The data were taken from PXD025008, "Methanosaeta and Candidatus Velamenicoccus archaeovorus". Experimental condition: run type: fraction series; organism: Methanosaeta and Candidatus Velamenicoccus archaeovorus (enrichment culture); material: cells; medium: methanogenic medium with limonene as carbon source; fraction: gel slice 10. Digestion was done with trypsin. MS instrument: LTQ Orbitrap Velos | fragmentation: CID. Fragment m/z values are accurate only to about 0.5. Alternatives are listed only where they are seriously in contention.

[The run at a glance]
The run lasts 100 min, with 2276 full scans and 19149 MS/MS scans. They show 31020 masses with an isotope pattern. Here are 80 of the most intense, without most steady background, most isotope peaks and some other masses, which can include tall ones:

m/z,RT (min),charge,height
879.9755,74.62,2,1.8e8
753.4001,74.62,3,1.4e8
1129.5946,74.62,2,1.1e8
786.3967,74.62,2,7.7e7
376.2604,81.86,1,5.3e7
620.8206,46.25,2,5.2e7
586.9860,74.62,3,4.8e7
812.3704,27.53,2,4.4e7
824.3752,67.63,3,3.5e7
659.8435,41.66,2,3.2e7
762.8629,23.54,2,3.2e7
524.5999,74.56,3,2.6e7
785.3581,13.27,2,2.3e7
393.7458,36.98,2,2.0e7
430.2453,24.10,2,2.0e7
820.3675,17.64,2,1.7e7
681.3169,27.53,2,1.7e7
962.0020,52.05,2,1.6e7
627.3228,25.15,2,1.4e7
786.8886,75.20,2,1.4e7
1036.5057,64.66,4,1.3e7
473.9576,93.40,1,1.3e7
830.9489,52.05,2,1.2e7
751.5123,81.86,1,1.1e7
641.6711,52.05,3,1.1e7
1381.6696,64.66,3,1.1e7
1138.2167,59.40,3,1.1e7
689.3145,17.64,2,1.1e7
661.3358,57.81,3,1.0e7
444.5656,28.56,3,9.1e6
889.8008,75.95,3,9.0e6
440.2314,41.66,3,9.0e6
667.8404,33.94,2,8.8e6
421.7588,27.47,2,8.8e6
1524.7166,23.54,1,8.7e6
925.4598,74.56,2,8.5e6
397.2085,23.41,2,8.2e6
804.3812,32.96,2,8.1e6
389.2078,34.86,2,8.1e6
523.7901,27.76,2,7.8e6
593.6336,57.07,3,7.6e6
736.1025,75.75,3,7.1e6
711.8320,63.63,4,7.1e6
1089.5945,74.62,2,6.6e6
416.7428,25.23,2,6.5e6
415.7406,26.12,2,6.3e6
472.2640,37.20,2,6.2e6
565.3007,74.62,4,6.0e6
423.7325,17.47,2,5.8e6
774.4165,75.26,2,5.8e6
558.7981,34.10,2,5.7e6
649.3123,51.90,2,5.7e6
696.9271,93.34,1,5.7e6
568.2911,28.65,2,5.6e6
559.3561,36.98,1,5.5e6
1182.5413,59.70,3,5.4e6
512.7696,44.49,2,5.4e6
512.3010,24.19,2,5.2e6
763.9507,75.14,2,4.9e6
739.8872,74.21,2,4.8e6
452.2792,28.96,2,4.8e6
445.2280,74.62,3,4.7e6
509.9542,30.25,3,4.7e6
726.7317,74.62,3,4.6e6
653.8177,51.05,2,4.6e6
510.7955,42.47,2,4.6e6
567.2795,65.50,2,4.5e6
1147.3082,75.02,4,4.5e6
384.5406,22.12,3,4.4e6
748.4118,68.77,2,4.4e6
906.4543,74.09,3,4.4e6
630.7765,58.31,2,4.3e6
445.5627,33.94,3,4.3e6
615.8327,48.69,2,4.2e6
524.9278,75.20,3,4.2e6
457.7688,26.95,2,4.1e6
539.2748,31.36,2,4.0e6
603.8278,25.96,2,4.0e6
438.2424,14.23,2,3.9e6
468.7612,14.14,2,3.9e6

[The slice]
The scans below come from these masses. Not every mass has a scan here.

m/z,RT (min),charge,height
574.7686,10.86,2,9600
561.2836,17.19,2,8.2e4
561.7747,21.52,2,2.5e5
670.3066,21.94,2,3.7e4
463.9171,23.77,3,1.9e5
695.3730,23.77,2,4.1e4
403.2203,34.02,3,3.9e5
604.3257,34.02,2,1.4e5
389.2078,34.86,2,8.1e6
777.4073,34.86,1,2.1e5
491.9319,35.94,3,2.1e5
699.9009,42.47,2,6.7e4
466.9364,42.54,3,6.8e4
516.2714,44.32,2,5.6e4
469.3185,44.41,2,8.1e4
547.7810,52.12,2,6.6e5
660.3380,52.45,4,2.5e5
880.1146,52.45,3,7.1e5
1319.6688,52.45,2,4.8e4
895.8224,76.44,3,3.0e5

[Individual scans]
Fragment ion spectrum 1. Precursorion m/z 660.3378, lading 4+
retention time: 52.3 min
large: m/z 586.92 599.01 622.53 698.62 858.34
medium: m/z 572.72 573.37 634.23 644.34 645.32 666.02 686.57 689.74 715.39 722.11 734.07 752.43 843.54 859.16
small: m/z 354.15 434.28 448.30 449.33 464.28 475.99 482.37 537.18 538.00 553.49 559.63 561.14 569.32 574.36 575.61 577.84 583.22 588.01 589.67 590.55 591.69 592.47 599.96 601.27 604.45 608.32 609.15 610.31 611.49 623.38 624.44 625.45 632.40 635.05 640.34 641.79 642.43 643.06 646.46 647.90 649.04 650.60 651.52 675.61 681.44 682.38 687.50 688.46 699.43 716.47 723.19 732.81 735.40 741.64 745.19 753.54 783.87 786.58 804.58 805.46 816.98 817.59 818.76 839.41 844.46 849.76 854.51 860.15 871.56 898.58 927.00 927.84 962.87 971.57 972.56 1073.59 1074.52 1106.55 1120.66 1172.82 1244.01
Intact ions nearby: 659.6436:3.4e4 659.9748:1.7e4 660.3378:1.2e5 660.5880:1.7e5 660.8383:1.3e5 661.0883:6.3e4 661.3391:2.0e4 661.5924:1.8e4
Fragment assignments: 573.37 [y5]; 644.34 [y6 +A]; 715.39 [y7 +A]; 786.58 [y8 +A]; 843.54 [y9 +G]; 971.57 [y11 +GA]; 599.01 [y14++ +PGA]; 634.23 [y15++ +A]; 698.62 [y17++ +AG]; 734.07 [y18++ +A]; 604.45 [b6]; 871.56 [b9 +APV]; 586.92 [b12++ +MAV]; 622.53 [b13++ +A]; 686.57 [b15++ +AG]; 722.11 [b16++ +A]; 574.36 [y5 isotope]; 645.32 [y6 isotope]; 716.47 [y7 isotope]; 844.46 [y9 isotope]; 972.56 [y11 isotope]
First choice: FGVTAQAPVMAVAAGAPGAGAGAAAPAEEK, 99%

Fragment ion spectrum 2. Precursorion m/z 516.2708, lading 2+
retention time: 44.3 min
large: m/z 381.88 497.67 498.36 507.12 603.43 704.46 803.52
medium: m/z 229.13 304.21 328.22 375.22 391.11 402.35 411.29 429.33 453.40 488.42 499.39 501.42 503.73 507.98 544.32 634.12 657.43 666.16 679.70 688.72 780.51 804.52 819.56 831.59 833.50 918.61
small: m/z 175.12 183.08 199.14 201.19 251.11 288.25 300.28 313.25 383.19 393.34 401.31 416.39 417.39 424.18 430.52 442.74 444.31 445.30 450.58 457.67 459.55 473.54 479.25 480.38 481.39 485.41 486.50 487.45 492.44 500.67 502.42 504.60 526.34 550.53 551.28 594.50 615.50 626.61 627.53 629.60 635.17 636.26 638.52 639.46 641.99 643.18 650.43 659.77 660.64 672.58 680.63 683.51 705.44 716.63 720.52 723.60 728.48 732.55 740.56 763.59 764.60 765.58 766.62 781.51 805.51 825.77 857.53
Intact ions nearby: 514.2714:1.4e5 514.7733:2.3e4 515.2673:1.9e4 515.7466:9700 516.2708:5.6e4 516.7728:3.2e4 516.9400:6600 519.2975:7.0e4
Fragment assignments: 175.12 [y1 +R]; 304.21 [y2 +E]; 375.22 [y3 +A]; 488.42 [y4 +L]; 603.43 [y5 +D]; 704.46 [y6 +T]; 803.52 [y7 +V]; 402.35 [y7++]; 918.61 [y8 +D]; 229.13 [b2 +LD]; 328.22 [b3 +V]; 429.33 [b4 +T]; 544.32 [b5 +D]; 657.43 [b6 +L]; 728.48 [b7 +A]; 857.53 [b8 +E]; 411.29 [b4-H2O]; 526.34 [b5-H2O]; 639.46 [b6-H2O]; 201.19 [a2]; 300.28 [a3]; 401.31 [a4]; 507.12 [precursor-H2O++]; 430.52 [b4 isotope]; 705.44 [y6 isotope]; 804.52 [y7 isotope]
First choice: LDVTDLAER, 99%

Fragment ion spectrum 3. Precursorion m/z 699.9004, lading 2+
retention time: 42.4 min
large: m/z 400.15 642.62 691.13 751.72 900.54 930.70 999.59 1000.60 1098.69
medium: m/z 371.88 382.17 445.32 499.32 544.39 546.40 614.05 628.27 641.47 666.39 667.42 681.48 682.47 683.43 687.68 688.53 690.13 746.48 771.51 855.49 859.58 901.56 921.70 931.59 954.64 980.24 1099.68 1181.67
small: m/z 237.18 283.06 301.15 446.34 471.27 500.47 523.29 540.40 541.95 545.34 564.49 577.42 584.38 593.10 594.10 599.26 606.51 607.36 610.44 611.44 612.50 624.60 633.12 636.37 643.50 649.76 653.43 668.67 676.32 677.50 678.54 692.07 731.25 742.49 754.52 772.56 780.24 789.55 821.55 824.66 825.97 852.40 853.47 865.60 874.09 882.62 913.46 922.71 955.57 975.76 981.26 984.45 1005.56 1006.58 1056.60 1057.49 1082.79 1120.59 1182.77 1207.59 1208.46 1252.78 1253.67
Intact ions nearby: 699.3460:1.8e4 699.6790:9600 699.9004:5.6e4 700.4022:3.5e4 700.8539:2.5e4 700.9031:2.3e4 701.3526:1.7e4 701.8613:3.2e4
Fragment assignments: 445.32 [y5]; 544.39 [y6 +V]; 771.51 [y8 +QV]; 900.54 [y9 +E]; 999.59 [y10 +V]; 1098.69 [y11 +V]; 614.05 [y12++ +K]; 642.62 [y13++ +G]; 301.15 [b3 +DGK]; 400.15 [b4 +V]; 499.32 [b5 +V]; 628.27 [b6 +E]; 855.49 [b8 +QV]; 954.64 [b9 +V]; 541.95 [b11++ +GA]; 1181.67 [b12 +V]; 1252.78 [b13 +A]; 754.52 [y8-NH3]; 882.62 [y9-H2O]; 382.17 [b4-H2O]; 610.44 [b6-H2O]; 611.44 [b6-NH3]; 471.27 [a5]; 691.13 [precursor-H2O++]; 446.34 [y5 isotope]; 545.34 [y6 isotope]; 772.56 [y8 isotope]; 901.56 [y9 isotope]; 955.57 [b9 isotope]; 1000.60 [y10 isotope]; 1099.68 [y11 isotope]; 1182.77 [b12 isotope]; 1253.67 [b13 isotope]
First choice: DGKVVEQVVGAVAK, 99%

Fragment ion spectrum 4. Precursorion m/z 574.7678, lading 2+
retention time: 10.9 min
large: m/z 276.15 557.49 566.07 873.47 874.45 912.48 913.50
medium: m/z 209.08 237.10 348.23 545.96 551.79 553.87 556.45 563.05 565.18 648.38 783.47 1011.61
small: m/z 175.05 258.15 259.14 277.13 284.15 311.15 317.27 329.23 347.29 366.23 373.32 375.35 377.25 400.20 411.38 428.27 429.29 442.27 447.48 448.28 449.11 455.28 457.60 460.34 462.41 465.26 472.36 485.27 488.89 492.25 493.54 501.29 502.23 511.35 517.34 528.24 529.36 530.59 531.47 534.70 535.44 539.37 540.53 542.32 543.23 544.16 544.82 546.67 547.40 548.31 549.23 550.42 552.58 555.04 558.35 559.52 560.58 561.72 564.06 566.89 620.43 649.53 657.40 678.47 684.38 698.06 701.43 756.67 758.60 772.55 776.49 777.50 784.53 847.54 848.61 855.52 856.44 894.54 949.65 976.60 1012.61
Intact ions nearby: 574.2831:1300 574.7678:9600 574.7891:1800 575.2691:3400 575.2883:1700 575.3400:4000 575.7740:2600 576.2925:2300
Fragment assignments: 276.15 [y2 +TR]; 492.25 [y4 +TD]; 620.43 [y5 +Q]; 783.47 [y6 +Y]; 912.48 [y7 +E]; 1011.61 [y8 +V]; 237.10 [b2 +HV]; 366.23 [b3 +E]; 529.36 [b4 +Y]; 657.40 [b5 +Q]; 873.47 [b7 +TD]; 894.54 [y7-H2O]; 348.23 [b3-H2O]; 511.35 [b4-H2O]; 855.52 [b7-H2O]; 209.08 [a2]; 501.29 [a4]; 566.07 [precursor-H2O++]; 784.53 [y6 isotope]; 874.45 [b7 isotope]; 913.50 [y7 isotope]; 1012.61 [y8 isotope]
First choice: HVEYQTDTR, 99%

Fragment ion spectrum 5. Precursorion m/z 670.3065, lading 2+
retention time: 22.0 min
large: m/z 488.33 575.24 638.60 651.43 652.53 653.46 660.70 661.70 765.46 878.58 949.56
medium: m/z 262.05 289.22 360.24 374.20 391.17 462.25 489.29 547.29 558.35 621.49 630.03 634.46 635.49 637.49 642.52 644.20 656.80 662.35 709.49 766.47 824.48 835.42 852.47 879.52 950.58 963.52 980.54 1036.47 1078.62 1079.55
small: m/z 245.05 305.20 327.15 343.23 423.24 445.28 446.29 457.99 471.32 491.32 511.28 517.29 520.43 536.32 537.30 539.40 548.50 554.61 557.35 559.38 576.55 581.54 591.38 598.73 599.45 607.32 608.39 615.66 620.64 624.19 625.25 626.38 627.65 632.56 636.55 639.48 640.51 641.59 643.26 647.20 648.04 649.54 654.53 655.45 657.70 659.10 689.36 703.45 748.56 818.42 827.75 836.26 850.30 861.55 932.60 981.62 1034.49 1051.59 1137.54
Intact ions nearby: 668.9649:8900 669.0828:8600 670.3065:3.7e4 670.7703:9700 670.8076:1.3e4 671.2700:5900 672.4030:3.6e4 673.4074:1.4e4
Fragment assignments: 289.22 [y2 +NR]; 360.24 [y3 +A]; 488.33 [y4 +Q]; 651.43 [y5 +Y]; 765.46 [y6 +N]; 878.58 [y7 +L]; 949.56 [y8 +A]; 1078.62 [y9 +E]; 262.05 [b2 +M[Oxidation]N]; 391.17 [b3 +E]; 462.25 [b4 +A]; 575.24 [b5 +L]; 689.36 [b6 +N]; 852.47 [b7 +Y]; 980.54 [b8 +Q]; 1051.59 [b9 +A]; 343.23 [y3-NH3]; 471.32 [y4-NH3]; 861.55 [y7-NH3]; 245.05 [b2-NH3]; 374.20 [b3-NH3]; 445.28 [b4-NH3]; 557.35 [b5-H2O]; 558.35 [b5-NH3]; 835.42 [b7-NH3]; 963.52 [b8-NH3]; 1034.49 [b9-NH3]; 547.29 [a5]; 1137.54 [a10]; 661.70 [precursor-H2O++]; 489.29 [y4 isotope]; 559.38 [b5-NH3 isotope]; 766.47 [y6 isotope]; 836.26 [b7-NH3 isotope]; 879.52 [y7 isotope]; 950.58 [y8 isotope]; 981.62 [b8 isotope]; 1079.55 [y9 isotope]
First choice: M[Oxidation]NEALNYQANR, 99%

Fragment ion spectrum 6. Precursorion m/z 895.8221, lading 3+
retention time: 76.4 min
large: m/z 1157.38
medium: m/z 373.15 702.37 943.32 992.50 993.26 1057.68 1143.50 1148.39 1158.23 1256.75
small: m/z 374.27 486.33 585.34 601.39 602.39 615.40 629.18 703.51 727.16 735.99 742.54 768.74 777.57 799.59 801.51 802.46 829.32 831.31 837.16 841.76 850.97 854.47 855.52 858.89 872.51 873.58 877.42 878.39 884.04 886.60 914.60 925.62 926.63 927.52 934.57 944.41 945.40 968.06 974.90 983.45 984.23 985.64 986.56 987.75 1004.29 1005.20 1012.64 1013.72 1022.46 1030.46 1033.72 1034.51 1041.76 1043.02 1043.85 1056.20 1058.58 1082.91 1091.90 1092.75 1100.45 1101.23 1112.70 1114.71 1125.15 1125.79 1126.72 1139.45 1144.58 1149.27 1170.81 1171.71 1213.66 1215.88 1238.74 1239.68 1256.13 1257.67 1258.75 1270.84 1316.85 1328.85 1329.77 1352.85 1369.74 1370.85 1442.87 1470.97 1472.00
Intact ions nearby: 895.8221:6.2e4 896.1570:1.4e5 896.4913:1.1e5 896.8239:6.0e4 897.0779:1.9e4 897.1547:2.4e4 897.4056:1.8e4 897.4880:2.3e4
Fragment assignments: 373.15 [y3 +PEK]; 486.33 [y4 +I]; 601.39 [y5 +D]; 702.37 [y6 +T]; 801.51 [y7 +V]; 914.60 [y8 +L]; 985.64 [y9 +A]; 872.51 [b9]; 1030.46 [b11 +AS]; 1256.75 [b13 +LL]; 1369.74 [b14 +L]; 1470.97 [b15 +T]; 735.99 [b15++]; 850.97 [b17++ +TE]; 992.50 [b20++ +ALV]; 1100.45 [b22++ +TD]; 1157.38 [b23++ +I]; 854.47 [b9-H2O]; 1148.39 [b23-H2O++]; 943.32 [b19++ or b10]; 1143.50 [b12 or y22++]; 374.27 [y3 isotope]; 602.39 [y5 isotope]; 703.51 [y6 isotope]; 802.46 [y7 isotope]; 873.58 [b9 isotope]; 986.56 [y9 isotope]; 1257.67 [b13 isotope]; 1370.85 [b14 isotope]; 1472.00 [b15 isotope]
First choice: SALQNASSIASLLLTTEALVTDIPEK, 99%

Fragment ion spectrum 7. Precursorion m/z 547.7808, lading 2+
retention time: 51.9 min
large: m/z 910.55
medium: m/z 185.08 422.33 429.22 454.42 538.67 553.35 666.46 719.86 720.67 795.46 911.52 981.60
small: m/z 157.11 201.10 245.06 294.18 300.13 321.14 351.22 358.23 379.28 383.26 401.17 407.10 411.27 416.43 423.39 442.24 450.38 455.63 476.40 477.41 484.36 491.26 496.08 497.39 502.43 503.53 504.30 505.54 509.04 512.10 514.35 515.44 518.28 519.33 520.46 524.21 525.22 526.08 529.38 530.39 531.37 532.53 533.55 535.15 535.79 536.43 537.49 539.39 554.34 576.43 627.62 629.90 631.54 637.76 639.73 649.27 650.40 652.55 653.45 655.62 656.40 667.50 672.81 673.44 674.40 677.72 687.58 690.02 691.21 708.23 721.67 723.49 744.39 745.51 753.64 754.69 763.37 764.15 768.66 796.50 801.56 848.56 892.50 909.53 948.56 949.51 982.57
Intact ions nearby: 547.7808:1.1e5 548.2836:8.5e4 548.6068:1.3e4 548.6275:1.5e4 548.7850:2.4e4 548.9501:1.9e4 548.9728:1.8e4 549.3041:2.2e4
Fragment assignments: 351.22 [y3 +GFK]; 422.33 [y4 +A]; 553.35 [y5 +M]; 666.46 [y6 +I]; 795.46 [y7 +E]; 910.55 [y8 +D]; 981.60 [y9 +A]; 491.26 [y9++]; 185.08 [b2 +LA]; 300.13 [b3 +D]; 429.22 [b4 +E]; 673.44 [b6 +IM]; 744.39 [b7 +A]; 801.56 [b8 +G]; 948.56 [b9 +F]; 892.50 [y8-H2O]; 411.27 [b4-H2O]; 157.11 [a2]; 401.17 [a4]; 514.35 [a5]; 538.67 [precursor-H2O++]; 423.39 [y4 isotope]; 554.34 [y5 isotope]; 667.50 [y6 isotope]; 674.40 [b6 isotope]; 745.51 [b7 isotope]; 796.50 [y7 isotope]; 911.52 [y8 isotope]; 949.51 [b9 isotope]; 982.57 [y9 isotope]
First choice: LADEIMAGFK, 99%

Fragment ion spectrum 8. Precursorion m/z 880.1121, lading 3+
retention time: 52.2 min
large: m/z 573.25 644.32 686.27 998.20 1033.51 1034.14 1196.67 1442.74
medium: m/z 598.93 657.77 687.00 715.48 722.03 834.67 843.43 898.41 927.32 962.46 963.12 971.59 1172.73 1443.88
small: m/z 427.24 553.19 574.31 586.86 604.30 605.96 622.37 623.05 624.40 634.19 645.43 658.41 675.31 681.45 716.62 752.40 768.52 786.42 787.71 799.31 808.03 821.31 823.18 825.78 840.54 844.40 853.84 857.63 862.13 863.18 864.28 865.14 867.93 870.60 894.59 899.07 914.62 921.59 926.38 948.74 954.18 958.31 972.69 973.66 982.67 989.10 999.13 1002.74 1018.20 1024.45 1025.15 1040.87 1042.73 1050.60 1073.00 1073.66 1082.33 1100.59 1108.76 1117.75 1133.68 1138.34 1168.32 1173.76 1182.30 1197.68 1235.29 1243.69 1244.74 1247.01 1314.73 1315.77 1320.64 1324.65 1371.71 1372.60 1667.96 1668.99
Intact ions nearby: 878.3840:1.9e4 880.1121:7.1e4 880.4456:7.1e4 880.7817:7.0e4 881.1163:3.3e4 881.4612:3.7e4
Same neutral mass as scan 1, at another charge and at about the same time. Shared peaks include scan 1's b16++, y5, y6, y7, y8, y9, y11 and y14++.
Fragment assignments: 573.25 [y5]; 644.32 [y6 +A]; 715.48 [y7 +A]; 786.42 [y8 +A]; 843.43 [y9 +G]; 914.62 [y10 +A]; 971.59 [y11 +G]; 1196.67 [y14 +PGA]; 598.93 [y14++]; 1324.65 [y16 +GA]; 982.67 [y23++]; 1018.20 [y24++ +A]; 1168.32 [y27++ +TAQ]; 604.30 [b6]; 675.31 [b7 +A]; 1172.73 [b12]; 1243.69 [b13 +A]; 1314.73 [b14 +A]; 1371.71 [b15 +G]; 686.27 [b15++]; 1442.74 [b16 +A]; 722.03 [b16++]; 1667.96 [b19 +PGA]; 834.67 [b19++]; 898.41 [b21++ +GA]; 927.32 [b22++ +G]; 962.46 [b23++ +A]; 998.20 [b24++ +A]; 1033.51 [b25++ +A]; 1182.30 [b28++ +PAE]; 574.31 [y5 isotope]; 645.43 [y6 isotope]; 716.62 [y7 isotope]; 844.40 [y9 isotope]; 972.69 [y11 isotope]; 1173.76 [b12 isotope]; 1197.68 [y14 isotope]; 1244.74 [b13 isotope]; 1315.77 [b14 isotope]; 1443.88 [b16 isotope]
First choice: FGVTAQAPVMAVAAGAPGAGAGAAAPAEEK, 99%

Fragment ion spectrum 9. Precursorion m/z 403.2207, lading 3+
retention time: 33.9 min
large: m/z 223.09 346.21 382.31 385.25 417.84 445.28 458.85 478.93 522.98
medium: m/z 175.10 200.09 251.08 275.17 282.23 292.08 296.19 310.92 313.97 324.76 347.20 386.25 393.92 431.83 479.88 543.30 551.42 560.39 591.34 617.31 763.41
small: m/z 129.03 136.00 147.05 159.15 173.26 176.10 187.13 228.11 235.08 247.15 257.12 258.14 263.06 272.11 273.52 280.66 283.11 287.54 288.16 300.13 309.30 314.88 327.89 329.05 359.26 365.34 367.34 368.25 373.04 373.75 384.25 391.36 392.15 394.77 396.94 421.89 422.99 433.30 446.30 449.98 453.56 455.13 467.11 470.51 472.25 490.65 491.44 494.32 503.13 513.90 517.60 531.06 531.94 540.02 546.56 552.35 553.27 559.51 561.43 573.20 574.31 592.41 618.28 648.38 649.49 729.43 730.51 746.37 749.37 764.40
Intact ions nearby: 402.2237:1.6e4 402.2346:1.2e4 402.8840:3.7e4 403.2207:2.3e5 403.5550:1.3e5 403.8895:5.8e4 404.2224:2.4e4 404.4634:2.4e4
Fragment assignments: 275.17 [y2 +QK]; 346.21 [y3 +A]; 445.28 [y4 +V]; 223.09 [y4++]; 560.39 [y5 +D]; 280.66 [y5++]; 617.31 [y6 +G]; 458.85 [y8++ +IW]; 522.98 [y9++ +K]; 292.08 [b2 +YK]; 591.34 [b4 +IW]; 296.19 [b4++]; 648.38 [b5 +G]; 324.76 [b5++]; 763.41 [b6 +D]; 382.31 [b6++]; 431.83 [b7++ +V]; 543.30 [y5-NH3]; 574.31 [b4-NH3]; 159.15 [Imm-W]; 446.30 [y4 isotope]; 561.43 [y5 isotope]; 592.41 [b4 isotope]; 618.28 [y6 isotope]; 649.49 [b5 isotope]; 764.40 [b6 isotope]
First choice: YKIWGDVAQK, 99%

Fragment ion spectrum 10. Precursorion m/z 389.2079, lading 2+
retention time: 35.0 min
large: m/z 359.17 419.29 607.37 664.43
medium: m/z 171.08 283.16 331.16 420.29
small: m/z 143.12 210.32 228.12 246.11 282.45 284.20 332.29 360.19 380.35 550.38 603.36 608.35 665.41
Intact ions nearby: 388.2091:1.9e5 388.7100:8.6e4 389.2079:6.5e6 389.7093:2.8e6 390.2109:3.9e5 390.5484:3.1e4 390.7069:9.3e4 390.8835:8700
Fragment assignments: 419.29 [y3 +PFR]; 550.38 [y4 +M]; 607.37 [y5 +G]; 664.43 [y6 +G]; 171.08 [b2 +LG]; 228.12 [b3 +G]; 359.17 [b4 +M]; 603.36 [b6 +PF]; 331.16 [a4]; 380.35 [precursor-H2O++]; 360.19 [b4 isotope]; 420.29 [y3 isotope]; 608.35 [y5 isotope]; 665.41 [y6 isotope]
First choice: LGGMPFR, 99%

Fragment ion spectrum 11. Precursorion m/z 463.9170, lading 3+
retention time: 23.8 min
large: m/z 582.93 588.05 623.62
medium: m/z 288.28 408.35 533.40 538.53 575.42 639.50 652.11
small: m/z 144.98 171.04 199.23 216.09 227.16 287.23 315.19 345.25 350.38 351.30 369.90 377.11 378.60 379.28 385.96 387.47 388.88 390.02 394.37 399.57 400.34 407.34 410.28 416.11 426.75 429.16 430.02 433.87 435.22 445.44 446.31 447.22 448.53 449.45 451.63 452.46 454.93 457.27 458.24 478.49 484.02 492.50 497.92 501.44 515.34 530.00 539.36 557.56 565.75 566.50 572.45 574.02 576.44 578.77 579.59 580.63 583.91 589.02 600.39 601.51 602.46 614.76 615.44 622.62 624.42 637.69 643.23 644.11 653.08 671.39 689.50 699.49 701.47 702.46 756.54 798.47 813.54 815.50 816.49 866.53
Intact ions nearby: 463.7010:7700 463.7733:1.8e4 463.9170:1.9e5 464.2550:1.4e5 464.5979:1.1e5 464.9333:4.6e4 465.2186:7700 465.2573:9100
Fragment assignments: 407.34 [y3 +FIK]; 478.49 [y4 +A]; 575.42 [y5 +P]; 288.28 [y5++]; 538.53 [y9++]; 588.05 [y10++ +V]; 623.62 [y11++ +A]; 652.11 [y12++ +G]; 216.09 [b3 +SGA]; 315.19 [b4 +V]; 701.47 [b7 +KEE]; 351.30 [b7++]; 815.50 [b8 +N]; 408.35 [b8++]; 576.44 [y5 isotope]; 702.46 [b7 isotope]; 816.49 [b8 isotope]
First choice: SGAVKEENPAFIK, 99%

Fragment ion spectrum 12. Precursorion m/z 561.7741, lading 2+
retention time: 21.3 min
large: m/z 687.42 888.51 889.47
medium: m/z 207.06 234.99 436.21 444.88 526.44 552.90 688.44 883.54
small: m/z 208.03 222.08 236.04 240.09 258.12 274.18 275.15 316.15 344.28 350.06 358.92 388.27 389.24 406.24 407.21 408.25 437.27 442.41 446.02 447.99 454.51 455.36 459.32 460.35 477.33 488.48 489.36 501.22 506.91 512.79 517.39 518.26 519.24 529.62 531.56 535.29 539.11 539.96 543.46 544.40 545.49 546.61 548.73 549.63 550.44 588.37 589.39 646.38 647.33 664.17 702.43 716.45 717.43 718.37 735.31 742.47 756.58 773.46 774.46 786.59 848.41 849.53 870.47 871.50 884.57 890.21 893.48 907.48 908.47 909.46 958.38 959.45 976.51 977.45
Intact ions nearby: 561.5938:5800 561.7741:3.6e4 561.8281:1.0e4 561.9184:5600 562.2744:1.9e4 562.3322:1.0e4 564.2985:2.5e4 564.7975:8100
Fragment assignments: 275.15 [y2 +QK]; 388.27 [y3 +L]; 459.32 [y4 +A]; 588.37 [y5 +E]; 716.45 [y6 +Q]; 773.46 [y7 +G]; 888.51 [y8 +N[Deamidated]]; 444.88 [y8++]; 526.44 [y9++ +Y]; 234.99 [b2 +AY]; 535.29 [b5 +N[Deamidated]GQ]; 664.17 [b6 +E]; 735.31 [b7 +A]; 848.41 [b8 +L]; 976.51 [b9 +Q]; 870.47 [y8-H2O]; 871.50 [y8-NH3]; 646.38 [b6-H2O]; 207.06 [a2]; 436.21 [y8-H2O++ or y8-NH3++]; 552.90 [precursor-H2O++]; 460.35 [y4 isotope]; 589.39 [y5 isotope]; 774.46 [y7 isotope]; 849.53 [b8 isotope]; 889.47 [y8 isotope]; 977.45 [b9 isotope]
First choice: AYN[Deamidated]GQEALQK, 99%

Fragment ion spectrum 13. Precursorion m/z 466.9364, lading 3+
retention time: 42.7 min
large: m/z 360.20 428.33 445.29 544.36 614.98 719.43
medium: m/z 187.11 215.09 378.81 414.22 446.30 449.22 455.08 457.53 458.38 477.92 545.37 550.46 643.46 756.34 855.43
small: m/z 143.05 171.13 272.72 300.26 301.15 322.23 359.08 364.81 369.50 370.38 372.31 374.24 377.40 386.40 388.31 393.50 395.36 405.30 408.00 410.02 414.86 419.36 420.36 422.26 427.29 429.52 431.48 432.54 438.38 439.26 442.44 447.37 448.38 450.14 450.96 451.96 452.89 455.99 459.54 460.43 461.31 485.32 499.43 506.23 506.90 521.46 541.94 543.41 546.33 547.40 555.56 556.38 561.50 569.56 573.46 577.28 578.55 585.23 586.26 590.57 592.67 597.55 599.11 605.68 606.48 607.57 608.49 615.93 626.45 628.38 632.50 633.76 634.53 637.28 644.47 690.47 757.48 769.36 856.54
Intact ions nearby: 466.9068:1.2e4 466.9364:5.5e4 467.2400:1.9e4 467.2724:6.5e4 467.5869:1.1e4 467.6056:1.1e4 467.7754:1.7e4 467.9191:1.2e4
Same neutral mass as scan 3, in a different charge state and at about the same time. Recurring here: scan 3's b3, b6, b8, y5 and y6.
Fragment assignments: 388.31 [y4]; 445.29 [y5 +G]; 544.36 [y6 +V]; 272.72 [y6++]; 643.46 [y7 +V]; 450.96 [y9++ +EQ]; 301.15 [b3 +DGK]; 628.38 [b6 +VVE]; 756.34 [b7 +Q]; 378.81 [b7++]; 855.43 [b8 +V]; 428.33 [b8++]; 477.92 [b9++ +V]; 419.36 [b8-H2O++]; 446.30 [y5 isotope]; 545.37 [y6 isotope]; 644.47 [y7 isotope]; 757.48 [b7 isotope]; 856.54 [b8 isotope]
First choice: DGKVVEQVVGAVAK, 99%

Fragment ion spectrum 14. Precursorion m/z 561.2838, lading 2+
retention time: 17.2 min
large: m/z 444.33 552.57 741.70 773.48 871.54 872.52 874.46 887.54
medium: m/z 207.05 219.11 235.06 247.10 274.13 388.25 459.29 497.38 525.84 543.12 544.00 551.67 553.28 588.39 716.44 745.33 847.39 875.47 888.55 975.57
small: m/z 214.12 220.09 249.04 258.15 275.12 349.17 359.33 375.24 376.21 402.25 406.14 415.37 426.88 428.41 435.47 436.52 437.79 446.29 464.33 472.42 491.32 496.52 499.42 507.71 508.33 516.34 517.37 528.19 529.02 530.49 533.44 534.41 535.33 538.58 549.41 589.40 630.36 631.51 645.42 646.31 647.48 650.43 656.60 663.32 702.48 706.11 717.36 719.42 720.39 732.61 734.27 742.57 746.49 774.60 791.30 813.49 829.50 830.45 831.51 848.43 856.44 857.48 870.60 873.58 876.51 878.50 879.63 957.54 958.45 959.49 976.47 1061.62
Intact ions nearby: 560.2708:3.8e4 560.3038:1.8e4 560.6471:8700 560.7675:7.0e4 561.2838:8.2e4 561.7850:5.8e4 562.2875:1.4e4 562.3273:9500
Relative to scan 12, the neutral mass is about 0.98 Da lighter. Shared peaks include that scan's b2, y4, y5, y6 and y7.
Fragment assignments: 459.29 [y4]; 588.39 [y5 +E]; 716.44 [y6 +Q]; 773.48 [y7 +G]; 887.54 [y8 +N]; 444.33 [y8++]; 525.84 [y9++ +Y]; 235.06 [b2 +AY]; 349.17 [b3 +N]; 406.14 [b4 +G]; 534.41 [b5 +Q]; 663.32 [b6 +E]; 734.27 [b7 +A]; 847.39 [b8 +L]; 975.57 [b9 +Q]; 258.15 [y2-NH3]; 516.34 [b5-H2O]; 646.31 [b6-NH3]; 829.50 [b8-H2O]; 830.45 [b8-NH3]; 957.54 [b9-H2O]; 958.45 [b9-NH3]; 207.05 [a2]; 388.25 [y3 or b4-H2O]; 552.57 [precursor-H2O++]; 535.33 [b5 isotope]; 589.40 [y5 isotope]; 774.60 [y7 isotope]; 831.51 [b8-NH3 isotope]; 848.43 [b8 isotope]; 888.55 [y8 isotope]; 959.49 [b9-NH3 isotope]; 976.47 [b9 isotope]
First choice: AYNGQEALQK, 99%

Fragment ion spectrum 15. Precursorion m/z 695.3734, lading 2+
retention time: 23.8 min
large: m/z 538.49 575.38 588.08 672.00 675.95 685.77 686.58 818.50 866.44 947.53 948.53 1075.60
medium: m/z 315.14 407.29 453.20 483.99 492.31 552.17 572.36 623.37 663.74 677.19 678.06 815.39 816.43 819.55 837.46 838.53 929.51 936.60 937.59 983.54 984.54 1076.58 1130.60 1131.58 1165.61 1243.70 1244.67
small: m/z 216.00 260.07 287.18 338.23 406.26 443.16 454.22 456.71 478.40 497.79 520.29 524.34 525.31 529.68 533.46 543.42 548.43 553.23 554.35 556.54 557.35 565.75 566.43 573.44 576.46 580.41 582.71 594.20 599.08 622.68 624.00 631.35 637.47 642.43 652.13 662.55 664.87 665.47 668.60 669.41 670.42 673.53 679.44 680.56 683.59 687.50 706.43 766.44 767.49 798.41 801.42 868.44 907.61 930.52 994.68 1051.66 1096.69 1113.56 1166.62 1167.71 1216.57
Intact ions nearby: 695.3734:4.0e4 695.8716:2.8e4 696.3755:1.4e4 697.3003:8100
Same neutral mass as scan 11, at another charge and at about the same time. The peaks in common include scan 11's b4, b8, y3, y4, y5, y9++, y10++ and y11++.
Fragment assignments: 407.29 [y3 +FIK]; 478.40 [y4 +A]; 575.38 [y5 +P]; 818.50 [y7 +EN]; 947.53 [y8 +E]; 1075.60 [y9 +K]; 538.49 [y9++]; 588.08 [y10++ +V]; 623.37 [y11++ +A]; 216.00 [b3 +SGA]; 315.14 [b4 +V]; 572.36 [b6 +KE]; 815.39 [b8 +EN]; 983.54 [b10 +PA]; 492.31 [b10++]; 1130.60 [b11 +F]; 1243.70 [b12 +I]; 557.35 [y5-H2O]; 801.42 [y7-NH3]; 929.51 [y8-H2O]; 554.35 [b6-H2O]; 798.41 [b8-NH3]; 1113.56 [b11-NH3]; 287.18 [a4]; 686.58 [precursor-H2O++]; 573.44 [b6 isotope]; 576.46 [y5 isotope]; 819.55 [y7 isotope]; 948.53 [y8 isotope]; 984.54 [b10 isotope]; 1076.58 [y9 isotope]; 1131.58 [b11 isotope]; 1244.67 [b12 isotope]
First choice: SGAVKEENPAFIK, 99%

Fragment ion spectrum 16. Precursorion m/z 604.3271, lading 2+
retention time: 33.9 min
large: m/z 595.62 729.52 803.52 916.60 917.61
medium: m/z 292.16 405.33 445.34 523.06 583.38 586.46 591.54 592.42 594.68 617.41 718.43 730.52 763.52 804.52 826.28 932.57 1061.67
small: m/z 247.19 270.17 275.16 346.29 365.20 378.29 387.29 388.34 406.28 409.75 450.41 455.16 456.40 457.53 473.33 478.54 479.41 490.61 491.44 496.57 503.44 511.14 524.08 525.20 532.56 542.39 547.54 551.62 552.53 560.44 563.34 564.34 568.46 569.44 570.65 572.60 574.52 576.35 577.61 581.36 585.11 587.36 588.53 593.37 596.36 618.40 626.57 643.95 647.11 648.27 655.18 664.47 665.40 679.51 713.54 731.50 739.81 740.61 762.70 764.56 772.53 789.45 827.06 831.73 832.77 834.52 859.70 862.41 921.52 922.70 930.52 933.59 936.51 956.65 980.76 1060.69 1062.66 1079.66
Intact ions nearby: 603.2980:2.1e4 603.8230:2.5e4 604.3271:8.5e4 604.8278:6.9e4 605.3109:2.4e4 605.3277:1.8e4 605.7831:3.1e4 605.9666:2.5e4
The same neutral mass as scan 9, in a different charge state and at about the same time. Shared peaks include that scan's b2, b4, b6, y3, y4, y5, y6 and y9++.
Fragment assignments: 346.29 [y3 +AQK]; 445.34 [y4 +V]; 560.44 [y5 +D]; 617.41 [y6 +G]; 803.52 [y7 +W]; 916.60 [y8 +I]; 523.06 [y9++ +K]; 292.16 [b2 +YK]; 405.33 [b3 +I]; 591.54 [b4 +W]; 763.52 [b6 +GD]; 1061.67 [b9 +VAQ]; 542.39 [y5-H2O]; 387.29 [b3-H2O]; 595.62 [precursor-H2O++]; 406.28 [b3 isotope]; 618.40 [y6 isotope]; 764.56 [b6 isotope]; 804.52 [y7 isotope]; 917.61 [y8 isotope]; 1062.66 [b9 isotope]
First choice: YKIWGDVAQK, 99%

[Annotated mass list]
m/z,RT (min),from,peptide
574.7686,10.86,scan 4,HVEYQTDTR
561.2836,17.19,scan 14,AYNGQEALQK
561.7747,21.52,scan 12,AYN[Deamidated]GQEALQK
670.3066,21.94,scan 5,M[Oxidation]NEALNYQANR
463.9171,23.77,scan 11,SGAVKEENPAFIK
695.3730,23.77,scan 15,SGAVKEENPAFIK
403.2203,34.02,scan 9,YKIWGDVAQK
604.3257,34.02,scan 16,YKIWGDVAQK
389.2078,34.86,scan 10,LGGMPFR
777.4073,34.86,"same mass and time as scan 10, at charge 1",LGGMPFR
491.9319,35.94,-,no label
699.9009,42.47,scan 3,DGKVVEQVVGAVAK
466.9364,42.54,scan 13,DGKVVEQVVGAVAK
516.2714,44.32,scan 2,LDVTDLAER
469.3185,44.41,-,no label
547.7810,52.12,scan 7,LADEIMAGFK
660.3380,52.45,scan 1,FGVTAQAPVMAVAAGAPGAGAGAAAPAEEK
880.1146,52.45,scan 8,FGVTAQAPVMAVAAGAPGAGAGAAAPAEEK
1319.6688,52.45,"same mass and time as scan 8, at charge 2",FGVTAQAPVMAVAAGAPGAGAGAAAPAEEK
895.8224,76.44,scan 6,SALQNASSIASLLLTTEALVTDIPEK